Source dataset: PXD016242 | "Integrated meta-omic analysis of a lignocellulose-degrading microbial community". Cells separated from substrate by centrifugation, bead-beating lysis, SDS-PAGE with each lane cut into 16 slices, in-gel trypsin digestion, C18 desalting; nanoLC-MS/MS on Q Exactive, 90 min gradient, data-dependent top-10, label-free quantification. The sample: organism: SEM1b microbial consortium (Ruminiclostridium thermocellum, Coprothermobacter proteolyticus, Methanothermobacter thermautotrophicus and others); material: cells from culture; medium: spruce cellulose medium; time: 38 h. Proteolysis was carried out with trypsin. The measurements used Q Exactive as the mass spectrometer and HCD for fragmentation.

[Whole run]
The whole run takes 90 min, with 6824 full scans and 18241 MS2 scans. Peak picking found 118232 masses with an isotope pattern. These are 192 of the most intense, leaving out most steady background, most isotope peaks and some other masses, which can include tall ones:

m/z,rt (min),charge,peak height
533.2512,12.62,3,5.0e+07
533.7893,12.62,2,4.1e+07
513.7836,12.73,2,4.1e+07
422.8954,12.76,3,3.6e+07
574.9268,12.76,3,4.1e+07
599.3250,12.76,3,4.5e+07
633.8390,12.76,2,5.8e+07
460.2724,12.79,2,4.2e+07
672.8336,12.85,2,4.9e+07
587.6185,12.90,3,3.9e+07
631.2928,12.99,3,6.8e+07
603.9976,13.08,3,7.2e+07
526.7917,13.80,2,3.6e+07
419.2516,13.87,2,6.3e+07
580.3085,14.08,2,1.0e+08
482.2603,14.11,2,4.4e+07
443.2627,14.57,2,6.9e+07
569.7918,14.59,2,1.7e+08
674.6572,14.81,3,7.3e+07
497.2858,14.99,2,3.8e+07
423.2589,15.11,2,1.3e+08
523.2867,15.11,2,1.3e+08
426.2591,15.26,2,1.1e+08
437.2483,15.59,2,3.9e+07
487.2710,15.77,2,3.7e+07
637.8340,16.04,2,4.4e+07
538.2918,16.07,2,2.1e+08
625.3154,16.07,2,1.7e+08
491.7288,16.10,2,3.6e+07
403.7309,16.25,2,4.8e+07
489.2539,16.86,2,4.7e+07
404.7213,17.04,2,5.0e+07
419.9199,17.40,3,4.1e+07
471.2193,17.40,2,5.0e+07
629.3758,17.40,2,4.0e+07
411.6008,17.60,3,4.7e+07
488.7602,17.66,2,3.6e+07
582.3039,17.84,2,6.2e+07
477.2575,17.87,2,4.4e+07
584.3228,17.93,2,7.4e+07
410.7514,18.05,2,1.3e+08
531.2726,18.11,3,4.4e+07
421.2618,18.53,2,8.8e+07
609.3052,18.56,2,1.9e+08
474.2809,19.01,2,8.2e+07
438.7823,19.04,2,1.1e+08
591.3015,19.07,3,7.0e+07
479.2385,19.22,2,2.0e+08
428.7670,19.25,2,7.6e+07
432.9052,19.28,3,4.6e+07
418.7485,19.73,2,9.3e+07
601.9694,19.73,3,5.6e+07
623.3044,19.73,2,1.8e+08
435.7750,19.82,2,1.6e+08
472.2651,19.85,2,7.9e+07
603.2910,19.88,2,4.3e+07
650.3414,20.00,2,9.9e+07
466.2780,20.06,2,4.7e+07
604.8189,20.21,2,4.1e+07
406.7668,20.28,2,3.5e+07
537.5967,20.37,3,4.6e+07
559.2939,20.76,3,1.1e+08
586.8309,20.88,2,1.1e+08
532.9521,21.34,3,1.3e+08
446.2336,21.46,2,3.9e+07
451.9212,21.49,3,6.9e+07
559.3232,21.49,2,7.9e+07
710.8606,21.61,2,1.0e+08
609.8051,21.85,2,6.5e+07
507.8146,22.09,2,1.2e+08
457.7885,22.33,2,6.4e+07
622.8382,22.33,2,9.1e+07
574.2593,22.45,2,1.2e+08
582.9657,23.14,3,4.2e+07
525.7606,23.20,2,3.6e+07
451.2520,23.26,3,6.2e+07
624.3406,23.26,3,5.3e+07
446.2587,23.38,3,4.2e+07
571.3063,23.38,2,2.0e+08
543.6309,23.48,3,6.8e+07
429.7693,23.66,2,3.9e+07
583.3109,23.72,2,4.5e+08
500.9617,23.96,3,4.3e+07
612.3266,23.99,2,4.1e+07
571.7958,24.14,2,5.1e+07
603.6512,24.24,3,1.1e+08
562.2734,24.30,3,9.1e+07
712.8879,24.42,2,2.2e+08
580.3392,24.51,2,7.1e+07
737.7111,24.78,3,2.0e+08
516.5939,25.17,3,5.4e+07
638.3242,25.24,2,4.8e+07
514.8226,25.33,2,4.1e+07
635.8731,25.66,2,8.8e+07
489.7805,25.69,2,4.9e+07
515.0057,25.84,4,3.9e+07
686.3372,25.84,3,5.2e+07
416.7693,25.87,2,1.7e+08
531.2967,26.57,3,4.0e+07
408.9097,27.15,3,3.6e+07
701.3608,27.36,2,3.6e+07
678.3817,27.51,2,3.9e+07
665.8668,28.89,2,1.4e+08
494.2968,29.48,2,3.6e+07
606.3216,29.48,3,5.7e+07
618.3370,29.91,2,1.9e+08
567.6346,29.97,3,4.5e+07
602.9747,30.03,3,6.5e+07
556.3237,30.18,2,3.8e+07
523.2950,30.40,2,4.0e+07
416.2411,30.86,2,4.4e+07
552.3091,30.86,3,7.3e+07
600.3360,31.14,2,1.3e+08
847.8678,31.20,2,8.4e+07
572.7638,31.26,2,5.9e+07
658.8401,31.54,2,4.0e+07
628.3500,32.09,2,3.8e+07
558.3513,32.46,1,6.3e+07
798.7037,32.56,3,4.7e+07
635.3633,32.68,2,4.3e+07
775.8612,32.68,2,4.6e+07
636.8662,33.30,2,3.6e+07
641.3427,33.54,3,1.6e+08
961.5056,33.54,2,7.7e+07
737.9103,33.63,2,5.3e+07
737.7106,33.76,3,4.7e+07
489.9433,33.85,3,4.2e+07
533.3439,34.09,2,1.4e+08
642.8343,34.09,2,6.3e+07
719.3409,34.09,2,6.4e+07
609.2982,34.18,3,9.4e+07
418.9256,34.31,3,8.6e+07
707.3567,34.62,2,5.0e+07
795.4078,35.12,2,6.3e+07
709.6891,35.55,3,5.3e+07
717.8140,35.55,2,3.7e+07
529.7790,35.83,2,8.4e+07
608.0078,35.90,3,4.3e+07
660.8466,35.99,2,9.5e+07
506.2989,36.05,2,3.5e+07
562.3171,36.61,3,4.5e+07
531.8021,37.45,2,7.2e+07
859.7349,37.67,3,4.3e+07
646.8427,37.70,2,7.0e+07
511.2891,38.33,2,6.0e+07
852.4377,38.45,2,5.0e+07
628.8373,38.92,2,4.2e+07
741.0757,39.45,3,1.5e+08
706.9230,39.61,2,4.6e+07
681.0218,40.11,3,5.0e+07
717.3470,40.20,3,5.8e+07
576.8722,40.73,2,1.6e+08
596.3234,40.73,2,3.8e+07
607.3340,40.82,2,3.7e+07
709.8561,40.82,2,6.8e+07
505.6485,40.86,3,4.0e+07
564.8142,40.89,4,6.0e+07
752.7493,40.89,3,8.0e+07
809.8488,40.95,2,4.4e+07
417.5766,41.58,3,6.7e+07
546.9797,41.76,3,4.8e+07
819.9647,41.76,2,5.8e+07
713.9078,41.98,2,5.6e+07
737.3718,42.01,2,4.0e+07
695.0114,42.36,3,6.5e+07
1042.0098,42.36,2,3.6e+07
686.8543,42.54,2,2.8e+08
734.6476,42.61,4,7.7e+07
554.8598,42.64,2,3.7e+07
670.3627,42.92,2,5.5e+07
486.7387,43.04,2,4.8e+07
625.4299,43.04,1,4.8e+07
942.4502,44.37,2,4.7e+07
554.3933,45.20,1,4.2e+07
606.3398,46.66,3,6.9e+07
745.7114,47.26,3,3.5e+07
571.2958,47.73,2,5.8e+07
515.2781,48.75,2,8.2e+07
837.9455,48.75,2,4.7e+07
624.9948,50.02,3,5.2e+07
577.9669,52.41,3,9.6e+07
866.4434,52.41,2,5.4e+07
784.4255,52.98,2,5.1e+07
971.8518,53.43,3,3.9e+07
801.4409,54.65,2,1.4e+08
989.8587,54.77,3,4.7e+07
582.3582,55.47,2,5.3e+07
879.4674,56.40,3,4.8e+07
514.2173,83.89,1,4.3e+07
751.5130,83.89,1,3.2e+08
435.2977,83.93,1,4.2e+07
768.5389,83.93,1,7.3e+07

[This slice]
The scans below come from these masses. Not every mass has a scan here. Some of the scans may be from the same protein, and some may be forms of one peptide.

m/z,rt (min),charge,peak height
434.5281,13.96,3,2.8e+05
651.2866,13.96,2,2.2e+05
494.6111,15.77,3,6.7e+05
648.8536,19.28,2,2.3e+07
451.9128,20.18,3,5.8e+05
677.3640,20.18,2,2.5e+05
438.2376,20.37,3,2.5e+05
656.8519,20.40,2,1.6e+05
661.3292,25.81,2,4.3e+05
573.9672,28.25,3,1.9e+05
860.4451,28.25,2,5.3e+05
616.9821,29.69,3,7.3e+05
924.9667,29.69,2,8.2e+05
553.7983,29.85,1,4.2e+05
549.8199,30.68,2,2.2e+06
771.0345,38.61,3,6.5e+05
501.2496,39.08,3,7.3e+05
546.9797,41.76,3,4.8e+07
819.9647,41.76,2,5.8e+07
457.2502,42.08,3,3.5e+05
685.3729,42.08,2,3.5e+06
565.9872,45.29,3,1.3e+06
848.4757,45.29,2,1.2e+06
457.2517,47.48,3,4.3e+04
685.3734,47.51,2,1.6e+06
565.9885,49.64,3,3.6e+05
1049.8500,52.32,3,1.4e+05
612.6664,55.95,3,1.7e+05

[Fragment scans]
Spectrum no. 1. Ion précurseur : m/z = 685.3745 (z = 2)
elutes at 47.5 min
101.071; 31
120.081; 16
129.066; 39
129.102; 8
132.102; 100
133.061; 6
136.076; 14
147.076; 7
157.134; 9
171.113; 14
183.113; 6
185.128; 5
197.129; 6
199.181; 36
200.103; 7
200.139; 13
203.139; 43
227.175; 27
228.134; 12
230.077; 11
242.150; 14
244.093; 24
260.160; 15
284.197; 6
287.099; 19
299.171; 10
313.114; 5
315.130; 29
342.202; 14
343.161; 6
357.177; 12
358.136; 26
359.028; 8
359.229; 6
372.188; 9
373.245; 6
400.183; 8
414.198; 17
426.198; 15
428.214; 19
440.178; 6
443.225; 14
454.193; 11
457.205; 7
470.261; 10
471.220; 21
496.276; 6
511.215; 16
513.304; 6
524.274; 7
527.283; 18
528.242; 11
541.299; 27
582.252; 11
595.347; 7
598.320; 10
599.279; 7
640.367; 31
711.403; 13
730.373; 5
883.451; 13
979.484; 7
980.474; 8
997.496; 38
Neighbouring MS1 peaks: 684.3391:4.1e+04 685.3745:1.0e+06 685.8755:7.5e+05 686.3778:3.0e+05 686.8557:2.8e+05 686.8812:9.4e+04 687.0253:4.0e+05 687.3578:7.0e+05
Ions assigned:
m/z 101.071: immonium Q
m/z 129.066: AG internal
m/z 132.102: y1
m/z 171.113: AV internal
m/z 185.128: y2-H2O
m/z 199.181: a2
m/z 200.103: QA internal
m/z 200.139: NI-CO internal
m/z 203.139: y2
m/z 227.175: b2
m/z 228.134: NI internal
m/z 230.077: DN internal
m/z 242.150: y3-H2O
m/z 244.093: DQ internal
m/z 260.160: y3
m/z 287.099: GDN internal
m/z 299.171: QAV internal
m/z 315.130: DQA internal
m/z 342.202: b3
m/z 343.161: DNI internal
m/z 357.177: LDQ internal
m/z 358.136: AGDN internal
m/z 373.245: y4
m/z 400.183: GDNI internal
m/z 414.198: DQAV internal
m/z 428.214: LDQA internal
m/z 470.261: b4
m/z 513.304: a5
m/z 524.274: b5-NH3
m/z 541.299: b5
m/z 640.367: b6
m/z 711.403: b7
m/z 730.373: y8
m/z 883.451: b9
m/z 979.484: b10-H2O
m/z 980.474: b10-NH3
m/z 997.496: b10
Proposed sequence: LLDQAVAGDNIGAL (prob. 99%)
From: Elongation factor Tu (tuf, A3DJ00, Acetivibrio thermocellus)

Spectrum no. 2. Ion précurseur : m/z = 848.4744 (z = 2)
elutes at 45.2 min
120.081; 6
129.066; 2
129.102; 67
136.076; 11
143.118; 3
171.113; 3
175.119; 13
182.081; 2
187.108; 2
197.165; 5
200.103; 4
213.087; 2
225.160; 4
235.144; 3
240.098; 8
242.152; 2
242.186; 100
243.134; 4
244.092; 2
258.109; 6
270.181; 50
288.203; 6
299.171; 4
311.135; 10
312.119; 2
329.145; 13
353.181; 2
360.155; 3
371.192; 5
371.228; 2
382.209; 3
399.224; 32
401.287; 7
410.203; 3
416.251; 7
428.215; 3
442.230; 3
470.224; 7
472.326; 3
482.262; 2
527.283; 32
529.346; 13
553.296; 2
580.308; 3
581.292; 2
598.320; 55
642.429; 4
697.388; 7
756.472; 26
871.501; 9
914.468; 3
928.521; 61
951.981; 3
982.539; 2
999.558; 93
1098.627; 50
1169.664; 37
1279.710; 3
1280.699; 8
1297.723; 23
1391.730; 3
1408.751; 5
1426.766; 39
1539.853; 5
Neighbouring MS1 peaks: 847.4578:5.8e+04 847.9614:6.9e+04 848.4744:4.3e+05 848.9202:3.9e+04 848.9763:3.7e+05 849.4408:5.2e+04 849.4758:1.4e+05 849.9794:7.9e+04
Ions assigned:
m/z 129.066: AG internal
m/z 143.118: a1
m/z 171.113: b1
m/z 175.119: y1
m/z 200.103: QA internal
m/z 242.152: AVA internal
m/z 244.092: DQ internal
m/z 288.203: y2
m/z 299.171: QAV internal
m/z 371.228: a3
m/z 399.224: b3
m/z 401.287: y3
m/z 428.215: LDQA internal
m/z 472.326: y4
m/z 527.283: b4
m/z 529.346: y5
m/z 580.308: b5-H2O
m/z 581.292: b5-NH3
m/z 598.320: b5
m/z 642.429: y6
m/z 697.388: b6
m/z 756.472: y7
m/z 871.501: y8
m/z 928.521: y9
m/z 982.539: y10-NH3
m/z 999.558: y10
m/z 1098.627: y11
m/z 1169.664: y12
m/z 1279.710: y13-H2O
m/z 1280.699: y13-NH3
m/z 1297.723: y13
m/z 1408.751: b14
Proposed sequence: [Carbamidomethyl]-LLDQAVAGDNIGALLR (prob. 90%)
From: Elongation factor Tu (tuf, A3DJ00, Acetivibrio thermocellus)

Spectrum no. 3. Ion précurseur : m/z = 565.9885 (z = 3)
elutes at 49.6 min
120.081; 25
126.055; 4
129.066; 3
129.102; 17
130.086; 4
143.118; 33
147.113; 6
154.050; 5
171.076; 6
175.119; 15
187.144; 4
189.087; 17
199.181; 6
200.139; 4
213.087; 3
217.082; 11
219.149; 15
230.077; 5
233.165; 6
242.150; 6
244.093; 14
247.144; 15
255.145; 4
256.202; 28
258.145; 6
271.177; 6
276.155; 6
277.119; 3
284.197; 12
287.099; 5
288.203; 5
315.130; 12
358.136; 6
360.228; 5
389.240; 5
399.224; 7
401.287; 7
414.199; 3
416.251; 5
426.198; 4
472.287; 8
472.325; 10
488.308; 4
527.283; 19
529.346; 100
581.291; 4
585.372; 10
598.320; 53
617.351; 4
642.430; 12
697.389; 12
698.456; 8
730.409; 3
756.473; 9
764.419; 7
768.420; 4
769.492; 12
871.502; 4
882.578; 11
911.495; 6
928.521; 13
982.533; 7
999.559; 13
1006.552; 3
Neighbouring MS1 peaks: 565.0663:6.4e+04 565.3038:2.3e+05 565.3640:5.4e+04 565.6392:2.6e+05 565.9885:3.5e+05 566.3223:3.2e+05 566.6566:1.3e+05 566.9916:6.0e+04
Same neutral mass as scan 2, in a different charge state, but 4 min later. Recurring here: scan 2's y3, y4, y5, y6, y7, y8, y9 and y10.
Ions assigned:
m/z 129.066: AG internal
m/z 143.118: a1
m/z 175.119: y1
m/z 230.077: DN internal
m/z 242.150: AVA internal
m/z 244.093: DQ internal
m/z 256.202: a2
m/z 271.177: y2-NH3
m/z 284.197: b2
m/z 287.099: GDN internal
m/z 288.203: y2
m/z 315.130: DQA internal
m/z 358.136: AGDN internal
m/z 399.224: b3
m/z 401.287: y3
m/z 414.199: DQAV internal
m/z 472.325: y4
m/z 527.283: b4
m/z 529.346: y5
m/z 581.291: b5-NH3
m/z 598.320: b5
m/z 642.430: y6
m/z 697.389: b6
m/z 756.473: y7
m/z 768.420: b7
m/z 871.502: y8
m/z 911.495: y9-NH3
m/z 928.521: y9
m/z 982.533: y10-NH3
m/z 999.559: y10
Proposed sequence: [Carbamidomethyl]-LLDQAVAGDNIGALLR (prob. 70%)
From: Elongation factor Tu (tuf, A3DJ00, Acetivibrio thermocellus), if the peptide is right

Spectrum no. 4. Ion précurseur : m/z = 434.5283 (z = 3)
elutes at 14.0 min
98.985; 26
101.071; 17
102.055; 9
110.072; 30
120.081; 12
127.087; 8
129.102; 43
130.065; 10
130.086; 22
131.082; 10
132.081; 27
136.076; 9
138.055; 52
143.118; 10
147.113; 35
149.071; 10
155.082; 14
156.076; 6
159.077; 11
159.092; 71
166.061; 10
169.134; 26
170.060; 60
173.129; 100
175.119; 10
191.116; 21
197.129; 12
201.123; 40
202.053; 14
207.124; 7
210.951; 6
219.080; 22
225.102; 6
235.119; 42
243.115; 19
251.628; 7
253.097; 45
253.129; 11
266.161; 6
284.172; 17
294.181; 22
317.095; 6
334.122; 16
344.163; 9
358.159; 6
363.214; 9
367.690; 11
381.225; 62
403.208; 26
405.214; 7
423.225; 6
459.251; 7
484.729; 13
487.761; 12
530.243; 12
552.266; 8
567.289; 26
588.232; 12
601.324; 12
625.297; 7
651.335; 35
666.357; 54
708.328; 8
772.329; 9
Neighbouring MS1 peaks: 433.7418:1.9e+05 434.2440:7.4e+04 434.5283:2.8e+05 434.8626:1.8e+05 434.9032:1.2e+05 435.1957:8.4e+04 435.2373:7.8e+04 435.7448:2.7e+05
Ions assigned:
m/z 102.055: immonium E
m/z 110.072: immonium H
m/z 129.102: y1-H2O
m/z 130.086: y1-NH3
m/z 147.113: y1
m/z 159.092: immonium W
m/z 191.116: y3²⁺
m/z 266.161: y2-H2O
m/z 284.172: y2
m/z 334.122: b2
m/z 344.163: M[Oxidation]PV internal
m/z 363.214: y3-H2O
m/z 381.225: y3
m/z 484.729: y8²⁺
m/z 530.243: b4
m/z 588.232: PVM[Oxidation]ED internal
m/z 625.297: y5
m/z 708.328: y6-CH4SO
m/z 772.329: y6
Proposed sequence: WM[Oxidation]PVM[Oxidation]EDPHK (prob. 99%)
From: Alanine--glyoxylate aminotransferase 1 (COPRO5265_1352, B5Y5X4, Coprothermobacter proteolyticus)

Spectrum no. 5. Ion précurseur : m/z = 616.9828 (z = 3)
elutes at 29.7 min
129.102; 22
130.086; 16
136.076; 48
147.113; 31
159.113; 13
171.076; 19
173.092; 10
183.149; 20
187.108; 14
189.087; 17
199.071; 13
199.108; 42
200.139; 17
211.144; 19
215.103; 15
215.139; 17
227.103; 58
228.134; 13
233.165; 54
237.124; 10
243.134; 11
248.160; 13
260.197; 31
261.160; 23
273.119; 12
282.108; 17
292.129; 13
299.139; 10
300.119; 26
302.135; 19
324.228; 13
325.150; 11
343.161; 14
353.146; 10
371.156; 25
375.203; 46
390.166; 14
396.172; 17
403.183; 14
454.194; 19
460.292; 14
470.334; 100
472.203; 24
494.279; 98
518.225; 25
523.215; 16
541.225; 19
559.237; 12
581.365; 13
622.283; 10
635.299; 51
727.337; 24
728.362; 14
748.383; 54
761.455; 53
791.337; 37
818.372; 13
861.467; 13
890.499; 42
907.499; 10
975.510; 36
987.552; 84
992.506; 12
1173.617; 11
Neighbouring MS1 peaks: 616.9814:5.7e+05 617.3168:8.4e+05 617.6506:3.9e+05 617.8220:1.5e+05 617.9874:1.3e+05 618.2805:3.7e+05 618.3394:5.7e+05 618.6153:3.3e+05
Ions assigned:
m/z 129.102: y1-H2O
m/z 130.086: y1-NH3
m/z 136.076: immonium Y
m/z 147.113: y1
m/z 159.113: SV-CO internal
m/z 173.092: TA internal
m/z 183.149: PI-CO internal
m/z 187.108: SV internal
m/z 189.087: a2
m/z 199.071: b2-H2O
m/z 199.108: PE-CO internal
m/z 211.144: PI internal
m/z 215.103: VD internal
m/z 227.103: PE internal
m/z 260.197: y2
m/z 292.129: YQ internal
m/z 300.119: b3-H2O
m/z 302.135: SVD internal
m/z 324.228: PIL internal
m/z 371.156: b4-H2O
m/z 390.166: PEY internal
m/z 403.183: TSVD internal
m/z 470.334: y4
m/z 472.203: b5-H2O
m/z 494.279: y8²⁺
m/z 518.225: PEYQ internal
m/z 559.237: b6-H2O
m/z 581.365: y5-NH3
m/z 728.362: PEYQPI internal
m/z 761.455: y6
m/z 791.337: b8
m/z 890.499: y7
m/z 987.552: y8
m/z 1173.617: y10
Proposed sequence: ESTATSVDAPEYQPILK (prob. 99%)
From: Elongation factor Tu (tuf, A3DJ00, Acetivibrio thermocellus)

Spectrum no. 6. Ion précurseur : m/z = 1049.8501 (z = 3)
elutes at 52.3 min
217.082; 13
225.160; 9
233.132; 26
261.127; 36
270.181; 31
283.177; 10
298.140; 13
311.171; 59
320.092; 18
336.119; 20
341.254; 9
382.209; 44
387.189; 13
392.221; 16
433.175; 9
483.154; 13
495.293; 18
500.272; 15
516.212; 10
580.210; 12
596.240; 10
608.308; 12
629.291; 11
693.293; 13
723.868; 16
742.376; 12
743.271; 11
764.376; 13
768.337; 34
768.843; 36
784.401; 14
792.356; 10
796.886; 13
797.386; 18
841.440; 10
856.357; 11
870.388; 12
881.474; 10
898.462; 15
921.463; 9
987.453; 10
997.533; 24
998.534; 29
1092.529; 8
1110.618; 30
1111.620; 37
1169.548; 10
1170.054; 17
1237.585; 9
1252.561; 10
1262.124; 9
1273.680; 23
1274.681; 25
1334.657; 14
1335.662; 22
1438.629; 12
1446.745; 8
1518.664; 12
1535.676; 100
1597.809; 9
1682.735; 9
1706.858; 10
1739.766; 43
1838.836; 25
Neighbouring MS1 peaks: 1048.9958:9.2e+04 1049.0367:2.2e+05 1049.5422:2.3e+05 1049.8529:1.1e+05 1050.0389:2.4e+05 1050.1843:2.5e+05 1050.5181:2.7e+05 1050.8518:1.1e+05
Ions assigned:
m/z 217.082: b2
m/z 270.181: IVG internal
m/z 298.140: b3-H2O
m/z 311.171: VPN internal
m/z 382.209: PNVA internal
m/z 387.189: IGTD internal
m/z 495.293: PNVAI internal
m/z 608.308: b6-H2O
m/z 768.337: y13²⁺
m/z 768.843: y13²⁺ isotope
m/z 784.401: y6
m/z 870.388: y15²⁺
m/z 921.463: y7
m/z 1169.548: y21²⁺
m/z 1170.054: y21²⁺ isotope
m/z 1252.561: y10
m/z 1438.629: y12
m/z 1518.664: y13-NH3
m/z 1535.676: y13
m/z 1682.735: y14
m/z 1739.766: y15
m/z 1838.836: y16
Proposed sequence: ESVPNVAIGTDLIVGFPGESDEHFQNTFK (prob. 90%)
From: tRNA-2-methylthio-N(6)-dimethylallyladenosine synthase (miaB, B5Y8R7, Coprothermobacter proteolyticus)

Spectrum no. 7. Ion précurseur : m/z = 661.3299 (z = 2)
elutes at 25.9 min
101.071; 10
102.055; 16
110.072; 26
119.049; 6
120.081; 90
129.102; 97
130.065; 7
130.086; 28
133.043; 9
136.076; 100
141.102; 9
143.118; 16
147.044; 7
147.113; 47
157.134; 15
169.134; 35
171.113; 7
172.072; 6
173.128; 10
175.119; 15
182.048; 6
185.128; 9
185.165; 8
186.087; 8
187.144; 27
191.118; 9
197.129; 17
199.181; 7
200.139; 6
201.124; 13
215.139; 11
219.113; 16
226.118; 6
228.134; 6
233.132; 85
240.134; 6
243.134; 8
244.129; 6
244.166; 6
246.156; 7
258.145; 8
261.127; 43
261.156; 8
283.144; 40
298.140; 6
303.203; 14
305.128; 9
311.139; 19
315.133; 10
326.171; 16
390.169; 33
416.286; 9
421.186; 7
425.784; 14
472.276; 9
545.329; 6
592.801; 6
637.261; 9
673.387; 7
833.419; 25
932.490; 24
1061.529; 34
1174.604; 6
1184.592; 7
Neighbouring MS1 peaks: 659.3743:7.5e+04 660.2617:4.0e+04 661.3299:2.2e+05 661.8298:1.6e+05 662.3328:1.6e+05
Ions assigned:
m/z 101.071: immonium Q
m/z 102.055: immonium E
m/z 129.102: y1-H2O
m/z 130.086: y1-NH3
m/z 133.043: immonium C(cam)
m/z 147.113: y1
m/z 197.129: b2-CH4SO
m/z 233.132: a2
m/z 261.127: b2
m/z 303.203: y3
m/z 326.171: b3-CH4SO
m/z 390.169: b3
m/z 416.286: y4
m/z 545.329: y5
m/z 673.387: y6
m/z 833.419: y7
m/z 932.490: y8
m/z 1061.529: y9
m/z 1174.604: y10
Proposed sequence: M[Oxidation]LEVC[Carbamidomethyl]QELGVK (prob. 99%)
From: Alanine--glyoxylate aminotransferase 1 (COPRO5265_1352, B5Y5X4, Coprothermobacter proteolyticus)

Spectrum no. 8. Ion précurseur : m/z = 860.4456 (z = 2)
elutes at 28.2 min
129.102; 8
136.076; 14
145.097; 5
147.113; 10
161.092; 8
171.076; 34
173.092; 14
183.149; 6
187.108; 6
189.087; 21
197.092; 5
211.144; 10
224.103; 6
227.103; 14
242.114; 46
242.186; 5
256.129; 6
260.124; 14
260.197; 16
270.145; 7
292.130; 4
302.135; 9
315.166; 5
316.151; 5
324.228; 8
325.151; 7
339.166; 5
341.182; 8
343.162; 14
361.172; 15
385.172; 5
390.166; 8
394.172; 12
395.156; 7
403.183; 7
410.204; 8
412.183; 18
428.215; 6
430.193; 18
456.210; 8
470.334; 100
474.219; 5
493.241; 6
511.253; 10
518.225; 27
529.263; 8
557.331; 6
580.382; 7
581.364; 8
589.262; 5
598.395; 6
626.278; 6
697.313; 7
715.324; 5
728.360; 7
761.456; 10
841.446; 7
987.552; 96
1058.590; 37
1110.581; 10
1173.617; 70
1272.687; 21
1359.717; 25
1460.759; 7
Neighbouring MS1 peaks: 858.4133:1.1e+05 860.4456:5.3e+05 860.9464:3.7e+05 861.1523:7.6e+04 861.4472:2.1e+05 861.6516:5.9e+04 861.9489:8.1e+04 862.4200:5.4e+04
Relative to scan 5, the neutral mass is about 129.05 Da lighter. Recurring here: scan 5's y1, y2, y4, y6, y8 and y10.
Ions assigned:
m/z 129.102: y1-H2O
m/z 136.076: immonium Y
m/z 145.097: TA-CO internal
m/z 147.113: y1
m/z 161.092: a2
m/z 171.076: b2-H2O
m/z 173.092: TA internal
m/z 183.149: PI-CO internal
m/z 187.108: SV internal
m/z 189.087: b2
m/z 211.144: PI internal
m/z 227.103: PE internal
m/z 242.114: b3-H2O
m/z 242.186: y2-H2O
m/z 260.124: b3
m/z 260.197: y2
m/z 292.130: YQ internal
m/z 302.135: SVD internal
m/z 324.228: PIL internal
m/z 343.162: b4-H2O
m/z 361.172: b4
m/z 390.166: PEY internal
m/z 403.183: TSVD internal
m/z 430.193: b5-H2O
m/z 470.334: y4
m/z 518.225: PEYQ internal
m/z 529.263: b6-H2O
m/z 581.364: y5-NH3
m/z 598.395: y5
m/z 715.324: b8-H2O
m/z 728.360: PEYQPI internal
m/z 761.456: y6
m/z 987.552: y8
m/z 1058.590: y9
m/z 1173.617: y10
m/z 1272.687: y11
m/z 1359.717: y12
m/z 1460.759: y13
Proposed sequence: STATSVDAPEYQPILK (prob. 99%)
From: Elongation factor Tu (tuf, A3DJ00, Acetivibrio thermocellus)

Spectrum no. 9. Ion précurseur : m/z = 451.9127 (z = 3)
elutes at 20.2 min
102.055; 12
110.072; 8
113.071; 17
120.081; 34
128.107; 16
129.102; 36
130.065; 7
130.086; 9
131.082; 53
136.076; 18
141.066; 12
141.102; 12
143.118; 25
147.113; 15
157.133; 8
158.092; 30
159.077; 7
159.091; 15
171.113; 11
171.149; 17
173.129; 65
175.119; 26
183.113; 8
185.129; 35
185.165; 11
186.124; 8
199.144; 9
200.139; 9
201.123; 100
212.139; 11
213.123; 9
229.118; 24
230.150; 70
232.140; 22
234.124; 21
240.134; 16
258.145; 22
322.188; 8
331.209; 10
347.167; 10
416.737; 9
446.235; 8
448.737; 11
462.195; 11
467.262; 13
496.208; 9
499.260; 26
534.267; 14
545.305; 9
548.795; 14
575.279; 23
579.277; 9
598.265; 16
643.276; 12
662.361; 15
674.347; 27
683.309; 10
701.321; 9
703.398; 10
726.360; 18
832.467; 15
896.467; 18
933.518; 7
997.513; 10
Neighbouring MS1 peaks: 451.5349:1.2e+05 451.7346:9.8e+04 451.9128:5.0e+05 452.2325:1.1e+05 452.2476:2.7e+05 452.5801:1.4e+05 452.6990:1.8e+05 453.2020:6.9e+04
Ions assigned:
m/z 102.055: immonium E
m/z 120.081: immonium F
m/z 129.102: y1-H2O
m/z 130.086: y1-NH3
m/z 131.082: a1
m/z 147.113: y1
m/z 159.077: b1
m/z 230.150: a2
m/z 240.134: b2-H2O
m/z 258.145: b2
m/z 416.737: y7-CH4SO²⁺
m/z 446.235: parent-NH3³⁺
m/z 448.737: y7²⁺
m/z 467.262: y8-CH4SO²⁺
m/z 499.260: y8²⁺
m/z 548.795: y9²⁺
m/z 662.361: y5-CH4SO
m/z 726.360: y5
m/z 832.467: y7-CH4SO
m/z 896.467: y7
m/z 933.518: y8-CH4SO
m/z 997.513: y8
Proposed sequence: [Carbamidomethyl]-TVVTGIEM[Oxidation]FRK (prob. 85%)
From: Elongation factor Tu (tuf, A3DJ00, Acetivibrio thermocellus)

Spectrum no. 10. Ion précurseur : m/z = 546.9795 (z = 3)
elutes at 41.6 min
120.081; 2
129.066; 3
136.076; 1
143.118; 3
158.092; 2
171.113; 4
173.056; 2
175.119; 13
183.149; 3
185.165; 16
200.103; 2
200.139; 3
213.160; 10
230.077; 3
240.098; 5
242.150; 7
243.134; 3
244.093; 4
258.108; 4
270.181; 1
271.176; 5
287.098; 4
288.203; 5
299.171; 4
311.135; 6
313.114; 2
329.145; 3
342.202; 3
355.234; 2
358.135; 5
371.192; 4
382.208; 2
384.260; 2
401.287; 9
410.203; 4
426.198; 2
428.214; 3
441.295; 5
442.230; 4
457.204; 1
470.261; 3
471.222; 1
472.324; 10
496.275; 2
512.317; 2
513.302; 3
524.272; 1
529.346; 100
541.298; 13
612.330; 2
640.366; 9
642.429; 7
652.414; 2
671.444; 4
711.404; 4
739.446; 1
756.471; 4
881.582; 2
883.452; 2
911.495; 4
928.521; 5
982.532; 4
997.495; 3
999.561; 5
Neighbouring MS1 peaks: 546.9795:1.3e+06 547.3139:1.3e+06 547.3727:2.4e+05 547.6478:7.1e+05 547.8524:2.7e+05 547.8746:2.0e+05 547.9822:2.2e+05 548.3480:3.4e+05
Relative to scan 2, this peptide measures about 57.02 Da lighter. Shared peaks include scan 2's y2, y3, y4, y5, y6, y7, y9 and y10. Moved by the same mass: that scan's b3 to 342.202, b4 to 470.261, b5 to 541.298, b6 to 640.366.
Ions assigned:
m/z 129.066: AG internal
m/z 143.118: AV-CO internal
m/z 158.092: y1-NH3
m/z 171.113: AV internal
m/z 173.056: GD internal
m/z 175.119: y1
m/z 200.103: QA internal
m/z 230.077: DN internal
m/z 242.150: AVA internal
m/z 244.093: DQ internal
m/z 271.176: y2-NH3
m/z 287.098: GDN internal
m/z 288.203: y2
m/z 299.171: QAV internal
m/z 342.202: b3
m/z 355.234: IGAL internal
m/z 358.135: AGDN internal
m/z 384.260: y3-NH3
m/z 401.287: y3
m/z 428.214: LDQA internal
m/z 470.261: b4
m/z 472.324: y4
m/z 512.317: y5-NH3
m/z 513.302: a5
m/z 524.272: b5-NH3
m/z 529.346: y5
m/z 541.298: b5
m/z 640.366: b6
m/z 642.429: y6
m/z 711.404: b7
m/z 739.446: y7-NH3
m/z 756.471: y7
m/z 883.452: b9
m/z 911.495: y9-NH3
m/z 928.521: y9
m/z 982.532: y10-NH3
m/z 997.495: b10
m/z 999.561: y10
Proposed sequence: LLDQAVAGDNIGALLR (prob. 99%)
From: Elongation factor Tu (tuf, A3DJ00, Acetivibrio thermocellus)

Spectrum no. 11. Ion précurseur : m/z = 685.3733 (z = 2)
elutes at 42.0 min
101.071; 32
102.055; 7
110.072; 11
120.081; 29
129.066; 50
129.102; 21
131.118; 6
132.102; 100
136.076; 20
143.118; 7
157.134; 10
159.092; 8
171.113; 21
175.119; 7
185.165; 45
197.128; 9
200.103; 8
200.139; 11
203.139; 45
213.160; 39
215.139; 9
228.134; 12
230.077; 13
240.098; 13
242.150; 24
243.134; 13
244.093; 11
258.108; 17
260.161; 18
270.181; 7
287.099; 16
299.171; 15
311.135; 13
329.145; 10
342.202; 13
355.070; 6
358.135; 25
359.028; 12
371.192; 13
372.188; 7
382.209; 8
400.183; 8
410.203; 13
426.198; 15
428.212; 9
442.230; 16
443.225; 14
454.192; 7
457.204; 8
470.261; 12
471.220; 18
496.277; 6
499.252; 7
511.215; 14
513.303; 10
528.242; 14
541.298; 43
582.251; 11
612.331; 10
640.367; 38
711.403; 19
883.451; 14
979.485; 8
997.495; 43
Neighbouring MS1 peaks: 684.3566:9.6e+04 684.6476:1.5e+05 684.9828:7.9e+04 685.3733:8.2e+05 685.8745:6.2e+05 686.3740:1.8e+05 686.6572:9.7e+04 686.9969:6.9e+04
Same precursor as scan 1, but 5 min earlier. Shared peaks include scan 1's b5, b6, b7, b9, b10, y1, y2 and y3.
Ions assigned:
m/z 101.071: immonium Q
m/z 132.102: y1
m/z 203.139: y2
m/z 228.134: VAG internal
m/z 242.150: y3-H2O
m/z 244.093: AGD internal
m/z 260.161: y3
m/z 287.099: GDN internal
m/z 299.171: QAV internal
m/z 342.202: b3
m/z 358.135: AGDN internal
m/z 400.183: GDNI internal
m/z 428.212: LDQA internal
m/z 470.261: b4
m/z 513.303: a5
m/z 541.298: b5
m/z 640.367: b6
m/z 711.403: b7
m/z 883.451: b9
m/z 979.485: b10-H2O
m/z 997.495: b10
Proposed sequence: LLDQAVAGDNIGAL (prob. 99%)
From: Elongation factor Tu (tuf, A3DJ00, Acetivibrio thermocellus)

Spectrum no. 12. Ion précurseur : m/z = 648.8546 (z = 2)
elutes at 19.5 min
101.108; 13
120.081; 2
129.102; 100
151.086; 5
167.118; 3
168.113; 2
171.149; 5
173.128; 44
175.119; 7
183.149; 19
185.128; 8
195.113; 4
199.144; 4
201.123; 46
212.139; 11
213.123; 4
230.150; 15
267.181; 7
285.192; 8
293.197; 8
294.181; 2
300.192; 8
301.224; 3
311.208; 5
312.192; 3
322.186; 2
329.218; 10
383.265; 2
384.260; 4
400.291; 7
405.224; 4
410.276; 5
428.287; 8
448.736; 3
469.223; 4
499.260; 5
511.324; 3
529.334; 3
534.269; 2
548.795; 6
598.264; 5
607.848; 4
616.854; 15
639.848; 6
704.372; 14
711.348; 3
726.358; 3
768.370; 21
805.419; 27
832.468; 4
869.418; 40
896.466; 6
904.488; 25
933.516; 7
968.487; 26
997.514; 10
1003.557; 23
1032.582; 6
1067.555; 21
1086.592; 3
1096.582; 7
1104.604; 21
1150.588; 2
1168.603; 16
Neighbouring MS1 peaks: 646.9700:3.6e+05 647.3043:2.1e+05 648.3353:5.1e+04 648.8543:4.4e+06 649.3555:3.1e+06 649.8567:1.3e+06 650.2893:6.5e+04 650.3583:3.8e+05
Ions assigned:
m/z 101.108: a1
m/z 120.081: immonium F
m/z 175.119: y1
m/z 212.139: b2-H2O
m/z 213.123: b2-NH3
m/z 230.150: b2
m/z 300.192: TVV internal
m/z 301.224: a3
m/z 311.208: b3-H2O
m/z 312.192: b3-NH3
m/z 322.186: y2
m/z 329.218: b3
m/z 400.291: a4
m/z 405.224: y3-CH4SO
m/z 410.276: b4-H2O
m/z 428.287: b4
m/z 469.223: y3
m/z 511.324: b5-H2O
m/z 529.334: b5
m/z 534.269: y4-CH4SO
m/z 598.264: y4
m/z 616.854: parent-CH4SO²⁺
m/z 639.848: parent-H2O²⁺
m/z 704.372: y6-CH4SO
m/z 711.348: y5
m/z 768.370: y6
m/z 805.419: y7-CH4SO
m/z 869.418: y7
m/z 904.488: y8-CH4SO
m/z 968.487: y8
m/z 1003.557: y9-CH4SO
m/z 1067.555: y9
m/z 1104.604: y10-CH4SO
m/z 1150.588: y10-H2O
m/z 1168.603: y10
Proposed sequence: KTVVTGIEM[Oxidation]FR (prob. 99%)
From: Elongation factor Tu (tuf, A3DJ00, Acetivibrio thermocellus)

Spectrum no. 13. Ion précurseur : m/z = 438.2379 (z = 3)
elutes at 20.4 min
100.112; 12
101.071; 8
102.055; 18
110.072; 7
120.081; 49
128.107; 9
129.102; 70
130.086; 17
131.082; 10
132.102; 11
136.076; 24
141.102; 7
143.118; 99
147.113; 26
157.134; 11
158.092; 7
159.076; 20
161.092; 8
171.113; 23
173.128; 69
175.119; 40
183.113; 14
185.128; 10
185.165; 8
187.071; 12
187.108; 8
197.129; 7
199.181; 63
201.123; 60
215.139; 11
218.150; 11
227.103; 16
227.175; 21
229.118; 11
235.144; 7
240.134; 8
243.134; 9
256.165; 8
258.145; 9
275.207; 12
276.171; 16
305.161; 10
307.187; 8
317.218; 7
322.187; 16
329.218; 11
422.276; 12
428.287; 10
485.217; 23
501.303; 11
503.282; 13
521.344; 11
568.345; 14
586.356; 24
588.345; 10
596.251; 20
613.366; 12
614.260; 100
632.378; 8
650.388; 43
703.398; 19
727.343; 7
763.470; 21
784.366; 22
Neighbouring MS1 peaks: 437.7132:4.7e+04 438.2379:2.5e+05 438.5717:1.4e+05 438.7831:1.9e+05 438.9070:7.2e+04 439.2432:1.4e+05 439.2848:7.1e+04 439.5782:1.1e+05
Against scan 12, the neutral mass is about 16.00 Da heavier. Shared peaks include scan 12's b3, b4, y1 and y2. Moved by the same mass: that scan's y3 to 485.217, y4 to 614.260, y5 to 727.343, y6 to 784.366.
Ions assigned:
m/z 102.055: immonium E
m/z 120.081: immonium F
m/z 158.092: y1-NH3
m/z 175.119: y1
m/z 240.134: VTG-H2O internal
m/z 256.165: b5-H2O²⁺
m/z 258.145: VTG internal
m/z 305.161: y2-NH3
m/z 322.187: y2
m/z 329.218: b3
m/z 428.287: b4
m/z 485.217: y3
m/z 568.345: b6-H2O
m/z 586.356: b6
m/z 596.251: y4-H2O
m/z 614.260: y4
m/z 727.343: y5
m/z 784.366: y6
Proposed sequence: KTVVTGIEM[Dioxidation]FR (prob. 90%)
From: Elongation factor Tu (tuf, A3DJ00, Acetivibrio thermocellus)

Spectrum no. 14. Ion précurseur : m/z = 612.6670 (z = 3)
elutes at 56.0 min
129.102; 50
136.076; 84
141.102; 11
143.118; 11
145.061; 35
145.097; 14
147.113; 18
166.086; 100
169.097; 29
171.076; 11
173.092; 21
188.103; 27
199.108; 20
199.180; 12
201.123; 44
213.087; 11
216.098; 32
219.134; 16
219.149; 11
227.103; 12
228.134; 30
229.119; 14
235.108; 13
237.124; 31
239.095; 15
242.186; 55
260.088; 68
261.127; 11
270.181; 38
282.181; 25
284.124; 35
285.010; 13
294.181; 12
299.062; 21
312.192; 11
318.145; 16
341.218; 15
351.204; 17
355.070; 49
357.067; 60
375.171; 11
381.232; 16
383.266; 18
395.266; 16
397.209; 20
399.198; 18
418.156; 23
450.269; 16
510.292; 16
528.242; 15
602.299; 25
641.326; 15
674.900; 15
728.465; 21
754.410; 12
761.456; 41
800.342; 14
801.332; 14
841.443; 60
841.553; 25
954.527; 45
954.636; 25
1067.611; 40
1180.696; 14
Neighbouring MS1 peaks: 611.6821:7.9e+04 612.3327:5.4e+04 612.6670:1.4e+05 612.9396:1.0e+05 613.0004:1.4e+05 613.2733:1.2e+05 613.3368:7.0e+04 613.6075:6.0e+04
Ions assigned:
m/z 129.102: y1-H2O
m/z 147.113: y1
m/z 261.127: b2
m/z 282.181: y5²⁺
m/z 351.204: y3
m/z 375.171: b3
m/z 381.232: y7²⁺
m/z 450.269: y4
m/z 602.299: b5
m/z 761.456: y7
Proposed sequence: M[Oxidation]INLNPEFVPTIVFGK via the M+1 peak (prob. 90%)
From: 4Fe-4S ferredoxin-type domain-containing protein (Cthe_1172, A3DEM5, Acetivibrio thermocellus)

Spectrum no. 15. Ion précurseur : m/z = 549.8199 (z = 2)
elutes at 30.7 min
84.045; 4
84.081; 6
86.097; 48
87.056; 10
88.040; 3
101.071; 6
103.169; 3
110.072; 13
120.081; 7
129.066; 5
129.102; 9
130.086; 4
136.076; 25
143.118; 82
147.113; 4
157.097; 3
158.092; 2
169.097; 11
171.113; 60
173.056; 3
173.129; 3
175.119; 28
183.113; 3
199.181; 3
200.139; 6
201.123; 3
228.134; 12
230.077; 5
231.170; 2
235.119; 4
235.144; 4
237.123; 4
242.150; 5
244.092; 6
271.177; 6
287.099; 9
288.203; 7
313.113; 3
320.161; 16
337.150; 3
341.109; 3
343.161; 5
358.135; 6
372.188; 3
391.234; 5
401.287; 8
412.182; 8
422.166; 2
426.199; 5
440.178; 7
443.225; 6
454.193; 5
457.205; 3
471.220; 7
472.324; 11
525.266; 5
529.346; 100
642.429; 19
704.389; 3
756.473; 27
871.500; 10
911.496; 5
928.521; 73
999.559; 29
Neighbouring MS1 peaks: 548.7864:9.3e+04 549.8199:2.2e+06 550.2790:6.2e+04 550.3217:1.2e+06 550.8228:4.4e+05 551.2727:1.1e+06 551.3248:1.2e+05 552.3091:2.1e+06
Against scan 10, the neutral mass is about 540.29 Da lighter. The peaks in common include scan 10's y2, y3, y4, y5, y6, y7, y9 and y10. Shifted by that mass: that scan's b7 to 171.113 (b2 here), b9 to 343.161 (b4 here), b10 to 457.205 (b5 here).
Ions assigned:
m/z 86.097: immonium L/I
m/z 87.056: immonium N
m/z 88.040: immonium D
m/z 101.071: AG-CO internal
m/z 129.066: AG internal
m/z 143.118: a2
m/z 158.092: y1-NH3
m/z 171.113: b2
m/z 173.056: GD internal
m/z 175.119: y1
m/z 200.139: a3
m/z 228.134: b3
m/z 230.077: DN internal
m/z 242.150: IGA internal
m/z 244.092: AGD internal
m/z 271.177: y2-NH3
m/z 287.099: GDN internal
m/z 288.203: y2
m/z 343.161: b4
m/z 358.135: AGDN internal
m/z 401.287: y3
m/z 440.178: b5-NH3
m/z 457.205: b5
m/z 472.324: y4
m/z 529.346: y5
m/z 642.429: y6
m/z 756.473: y7
m/z 871.500: y8
m/z 911.496: y9-NH3
m/z 928.521: y9
m/z 999.559: y10
Proposed sequence: VAGDNIGALLR (prob. 99%)
From: Elongation factor Tu (tuf, A3DJ00, Acetivibrio thermocellus)

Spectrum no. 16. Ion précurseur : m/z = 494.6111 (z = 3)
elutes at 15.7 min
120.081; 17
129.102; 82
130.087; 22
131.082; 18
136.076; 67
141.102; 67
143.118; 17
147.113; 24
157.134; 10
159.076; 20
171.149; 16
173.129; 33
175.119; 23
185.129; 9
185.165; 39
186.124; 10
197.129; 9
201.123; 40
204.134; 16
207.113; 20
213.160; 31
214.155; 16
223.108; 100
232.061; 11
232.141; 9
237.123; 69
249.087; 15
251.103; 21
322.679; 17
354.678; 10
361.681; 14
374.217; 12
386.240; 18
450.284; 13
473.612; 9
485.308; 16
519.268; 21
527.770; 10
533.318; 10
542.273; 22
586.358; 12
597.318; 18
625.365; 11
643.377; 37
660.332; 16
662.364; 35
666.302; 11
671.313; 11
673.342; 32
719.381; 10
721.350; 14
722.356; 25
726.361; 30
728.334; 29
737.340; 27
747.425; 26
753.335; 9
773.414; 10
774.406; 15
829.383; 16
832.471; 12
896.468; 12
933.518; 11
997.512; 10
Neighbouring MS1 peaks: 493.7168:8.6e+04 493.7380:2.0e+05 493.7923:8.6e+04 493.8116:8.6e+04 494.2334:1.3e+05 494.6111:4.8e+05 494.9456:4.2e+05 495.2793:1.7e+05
Relative to scan 9, this peptide measures about 128.10 Da heavier. Shared peaks include that scan's y1, y5, y7 and y8. Shifted by that mass: scan 9's b2 to 386.240 (b3 here).
Ions assigned:
m/z 120.081: immonium F
m/z 129.102: y1-H2O
m/z 130.087: y1-NH3
m/z 147.113: y1
m/z 354.678: y5-H2O²⁺
m/z 386.240: b3
m/z 450.284: y3
m/z 485.308: b4
m/z 533.318: y4-CH4SO
m/z 586.358: b5
m/z 597.318: y4
m/z 625.365: b6-H2O
m/z 643.377: b6
m/z 662.364: y5-CH4SO
m/z 726.361: y5
m/z 832.471: y7-CH4SO
m/z 896.468: y7
m/z 933.518: y8-CH4SO
m/z 997.512: y8
Proposed sequence: K[Carbamidomethyl]TVVTGIEM[Oxidation]FRK (prob. 60%); [Carbamidomethyl]-KTVVTGIEM[Oxidation]FRK (prob. 30%)
From: Elongation factor Tu (tuf, A3DJ00, Acetivibrio thermocellus)

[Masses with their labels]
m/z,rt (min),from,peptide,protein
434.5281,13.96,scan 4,WM[Oxidation]PVM[Oxidation]EDPHK,Alanine--glyoxylate aminotransferase 1 (B5Y5X4)
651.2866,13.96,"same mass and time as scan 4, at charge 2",WM[Oxidation]PVM[Oxidation]EDPHK,Alanine--glyoxylate aminotransferase 1 (B5Y5X4)
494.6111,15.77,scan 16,K[Carbamidomethyl]TVVTGIEM[Oxidation]FRK (site uncertain),tuf
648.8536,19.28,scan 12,KTVVTGIEM[Oxidation]FR,tuf
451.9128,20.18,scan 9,[Carbamidomethyl]-TVVTGIEM[Oxidation]FRK,tuf
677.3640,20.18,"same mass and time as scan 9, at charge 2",[Carbamidomethyl]-TVVTGIEM[Oxidation]FRK,tuf
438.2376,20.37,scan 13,KTVVTGIEM[Dioxidation]FR,tuf
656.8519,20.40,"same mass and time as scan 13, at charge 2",KTVVTGIEM[Dioxidation]FR,tuf
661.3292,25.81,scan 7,M[Oxidation]LEVC[Carbamidomethyl]QELGVK,Alanine--glyoxylate aminotransferase 1 (B5Y5X4)
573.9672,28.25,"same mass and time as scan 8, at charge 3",STATSVDAPEYQPILK,tuf
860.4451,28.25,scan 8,STATSVDAPEYQPILK,tuf
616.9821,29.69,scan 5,ESTATSVDAPEYQPILK,tuf
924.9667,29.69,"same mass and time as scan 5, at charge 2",ESTATSVDAPEYQPILK,tuf
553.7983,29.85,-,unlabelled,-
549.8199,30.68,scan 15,VAGDNIGALLR,tuf
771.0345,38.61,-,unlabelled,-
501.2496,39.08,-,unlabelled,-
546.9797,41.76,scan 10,LLDQAVAGDNIGALLR,tuf
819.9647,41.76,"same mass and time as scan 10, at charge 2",LLDQAVAGDNIGALLR,tuf
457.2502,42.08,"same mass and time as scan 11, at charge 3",LLDQAVAGDNIGAL,tuf
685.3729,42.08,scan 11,LLDQAVAGDNIGAL,tuf
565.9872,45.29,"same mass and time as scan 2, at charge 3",[Carbamidomethyl]-LLDQAVAGDNIGALLR,tuf
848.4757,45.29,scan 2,[Carbamidomethyl]-LLDQAVAGDNIGALLR,tuf
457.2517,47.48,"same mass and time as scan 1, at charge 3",LLDQAVAGDNIGAL,tuf
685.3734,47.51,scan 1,LLDQAVAGDNIGAL,tuf
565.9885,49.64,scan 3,[Carbamidomethyl]-LLDQAVAGDNIGALLR (uncertain),"tuf, if the peptide is right"
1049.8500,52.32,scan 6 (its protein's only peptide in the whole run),ESVPNVAIGTDLIVGFPGESDEHFQNTFK,miaB (rests on one peptide)
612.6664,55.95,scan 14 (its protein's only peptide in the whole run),M[Oxidation]INLNPEFVPTIVFGK via the M+1 peak,4Fe-4S ferredoxin-type domain-containing protein (A3DEM5) (rests on one peptide)

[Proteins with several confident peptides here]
- Scans 1, 2, 5, 8, 9, 10, 11, 12, 13, 15 and 16: 8 peptides of Elongation factor Tu (tuf, A3DJ00, Acetivibrio thermocellus). These scans cover residues 180-196 and 259-286 of its 400 residues. Scan 3 may belong here too.
- Scans 4 and 7: 2 peptides of Alanine--glyoxylate aminotransferase 1 (COPRO5265_1352, B5Y5X4, Coprothermobacter proteolyticus). These scans cover residues 228-237 and 353-363 of its 376 residues.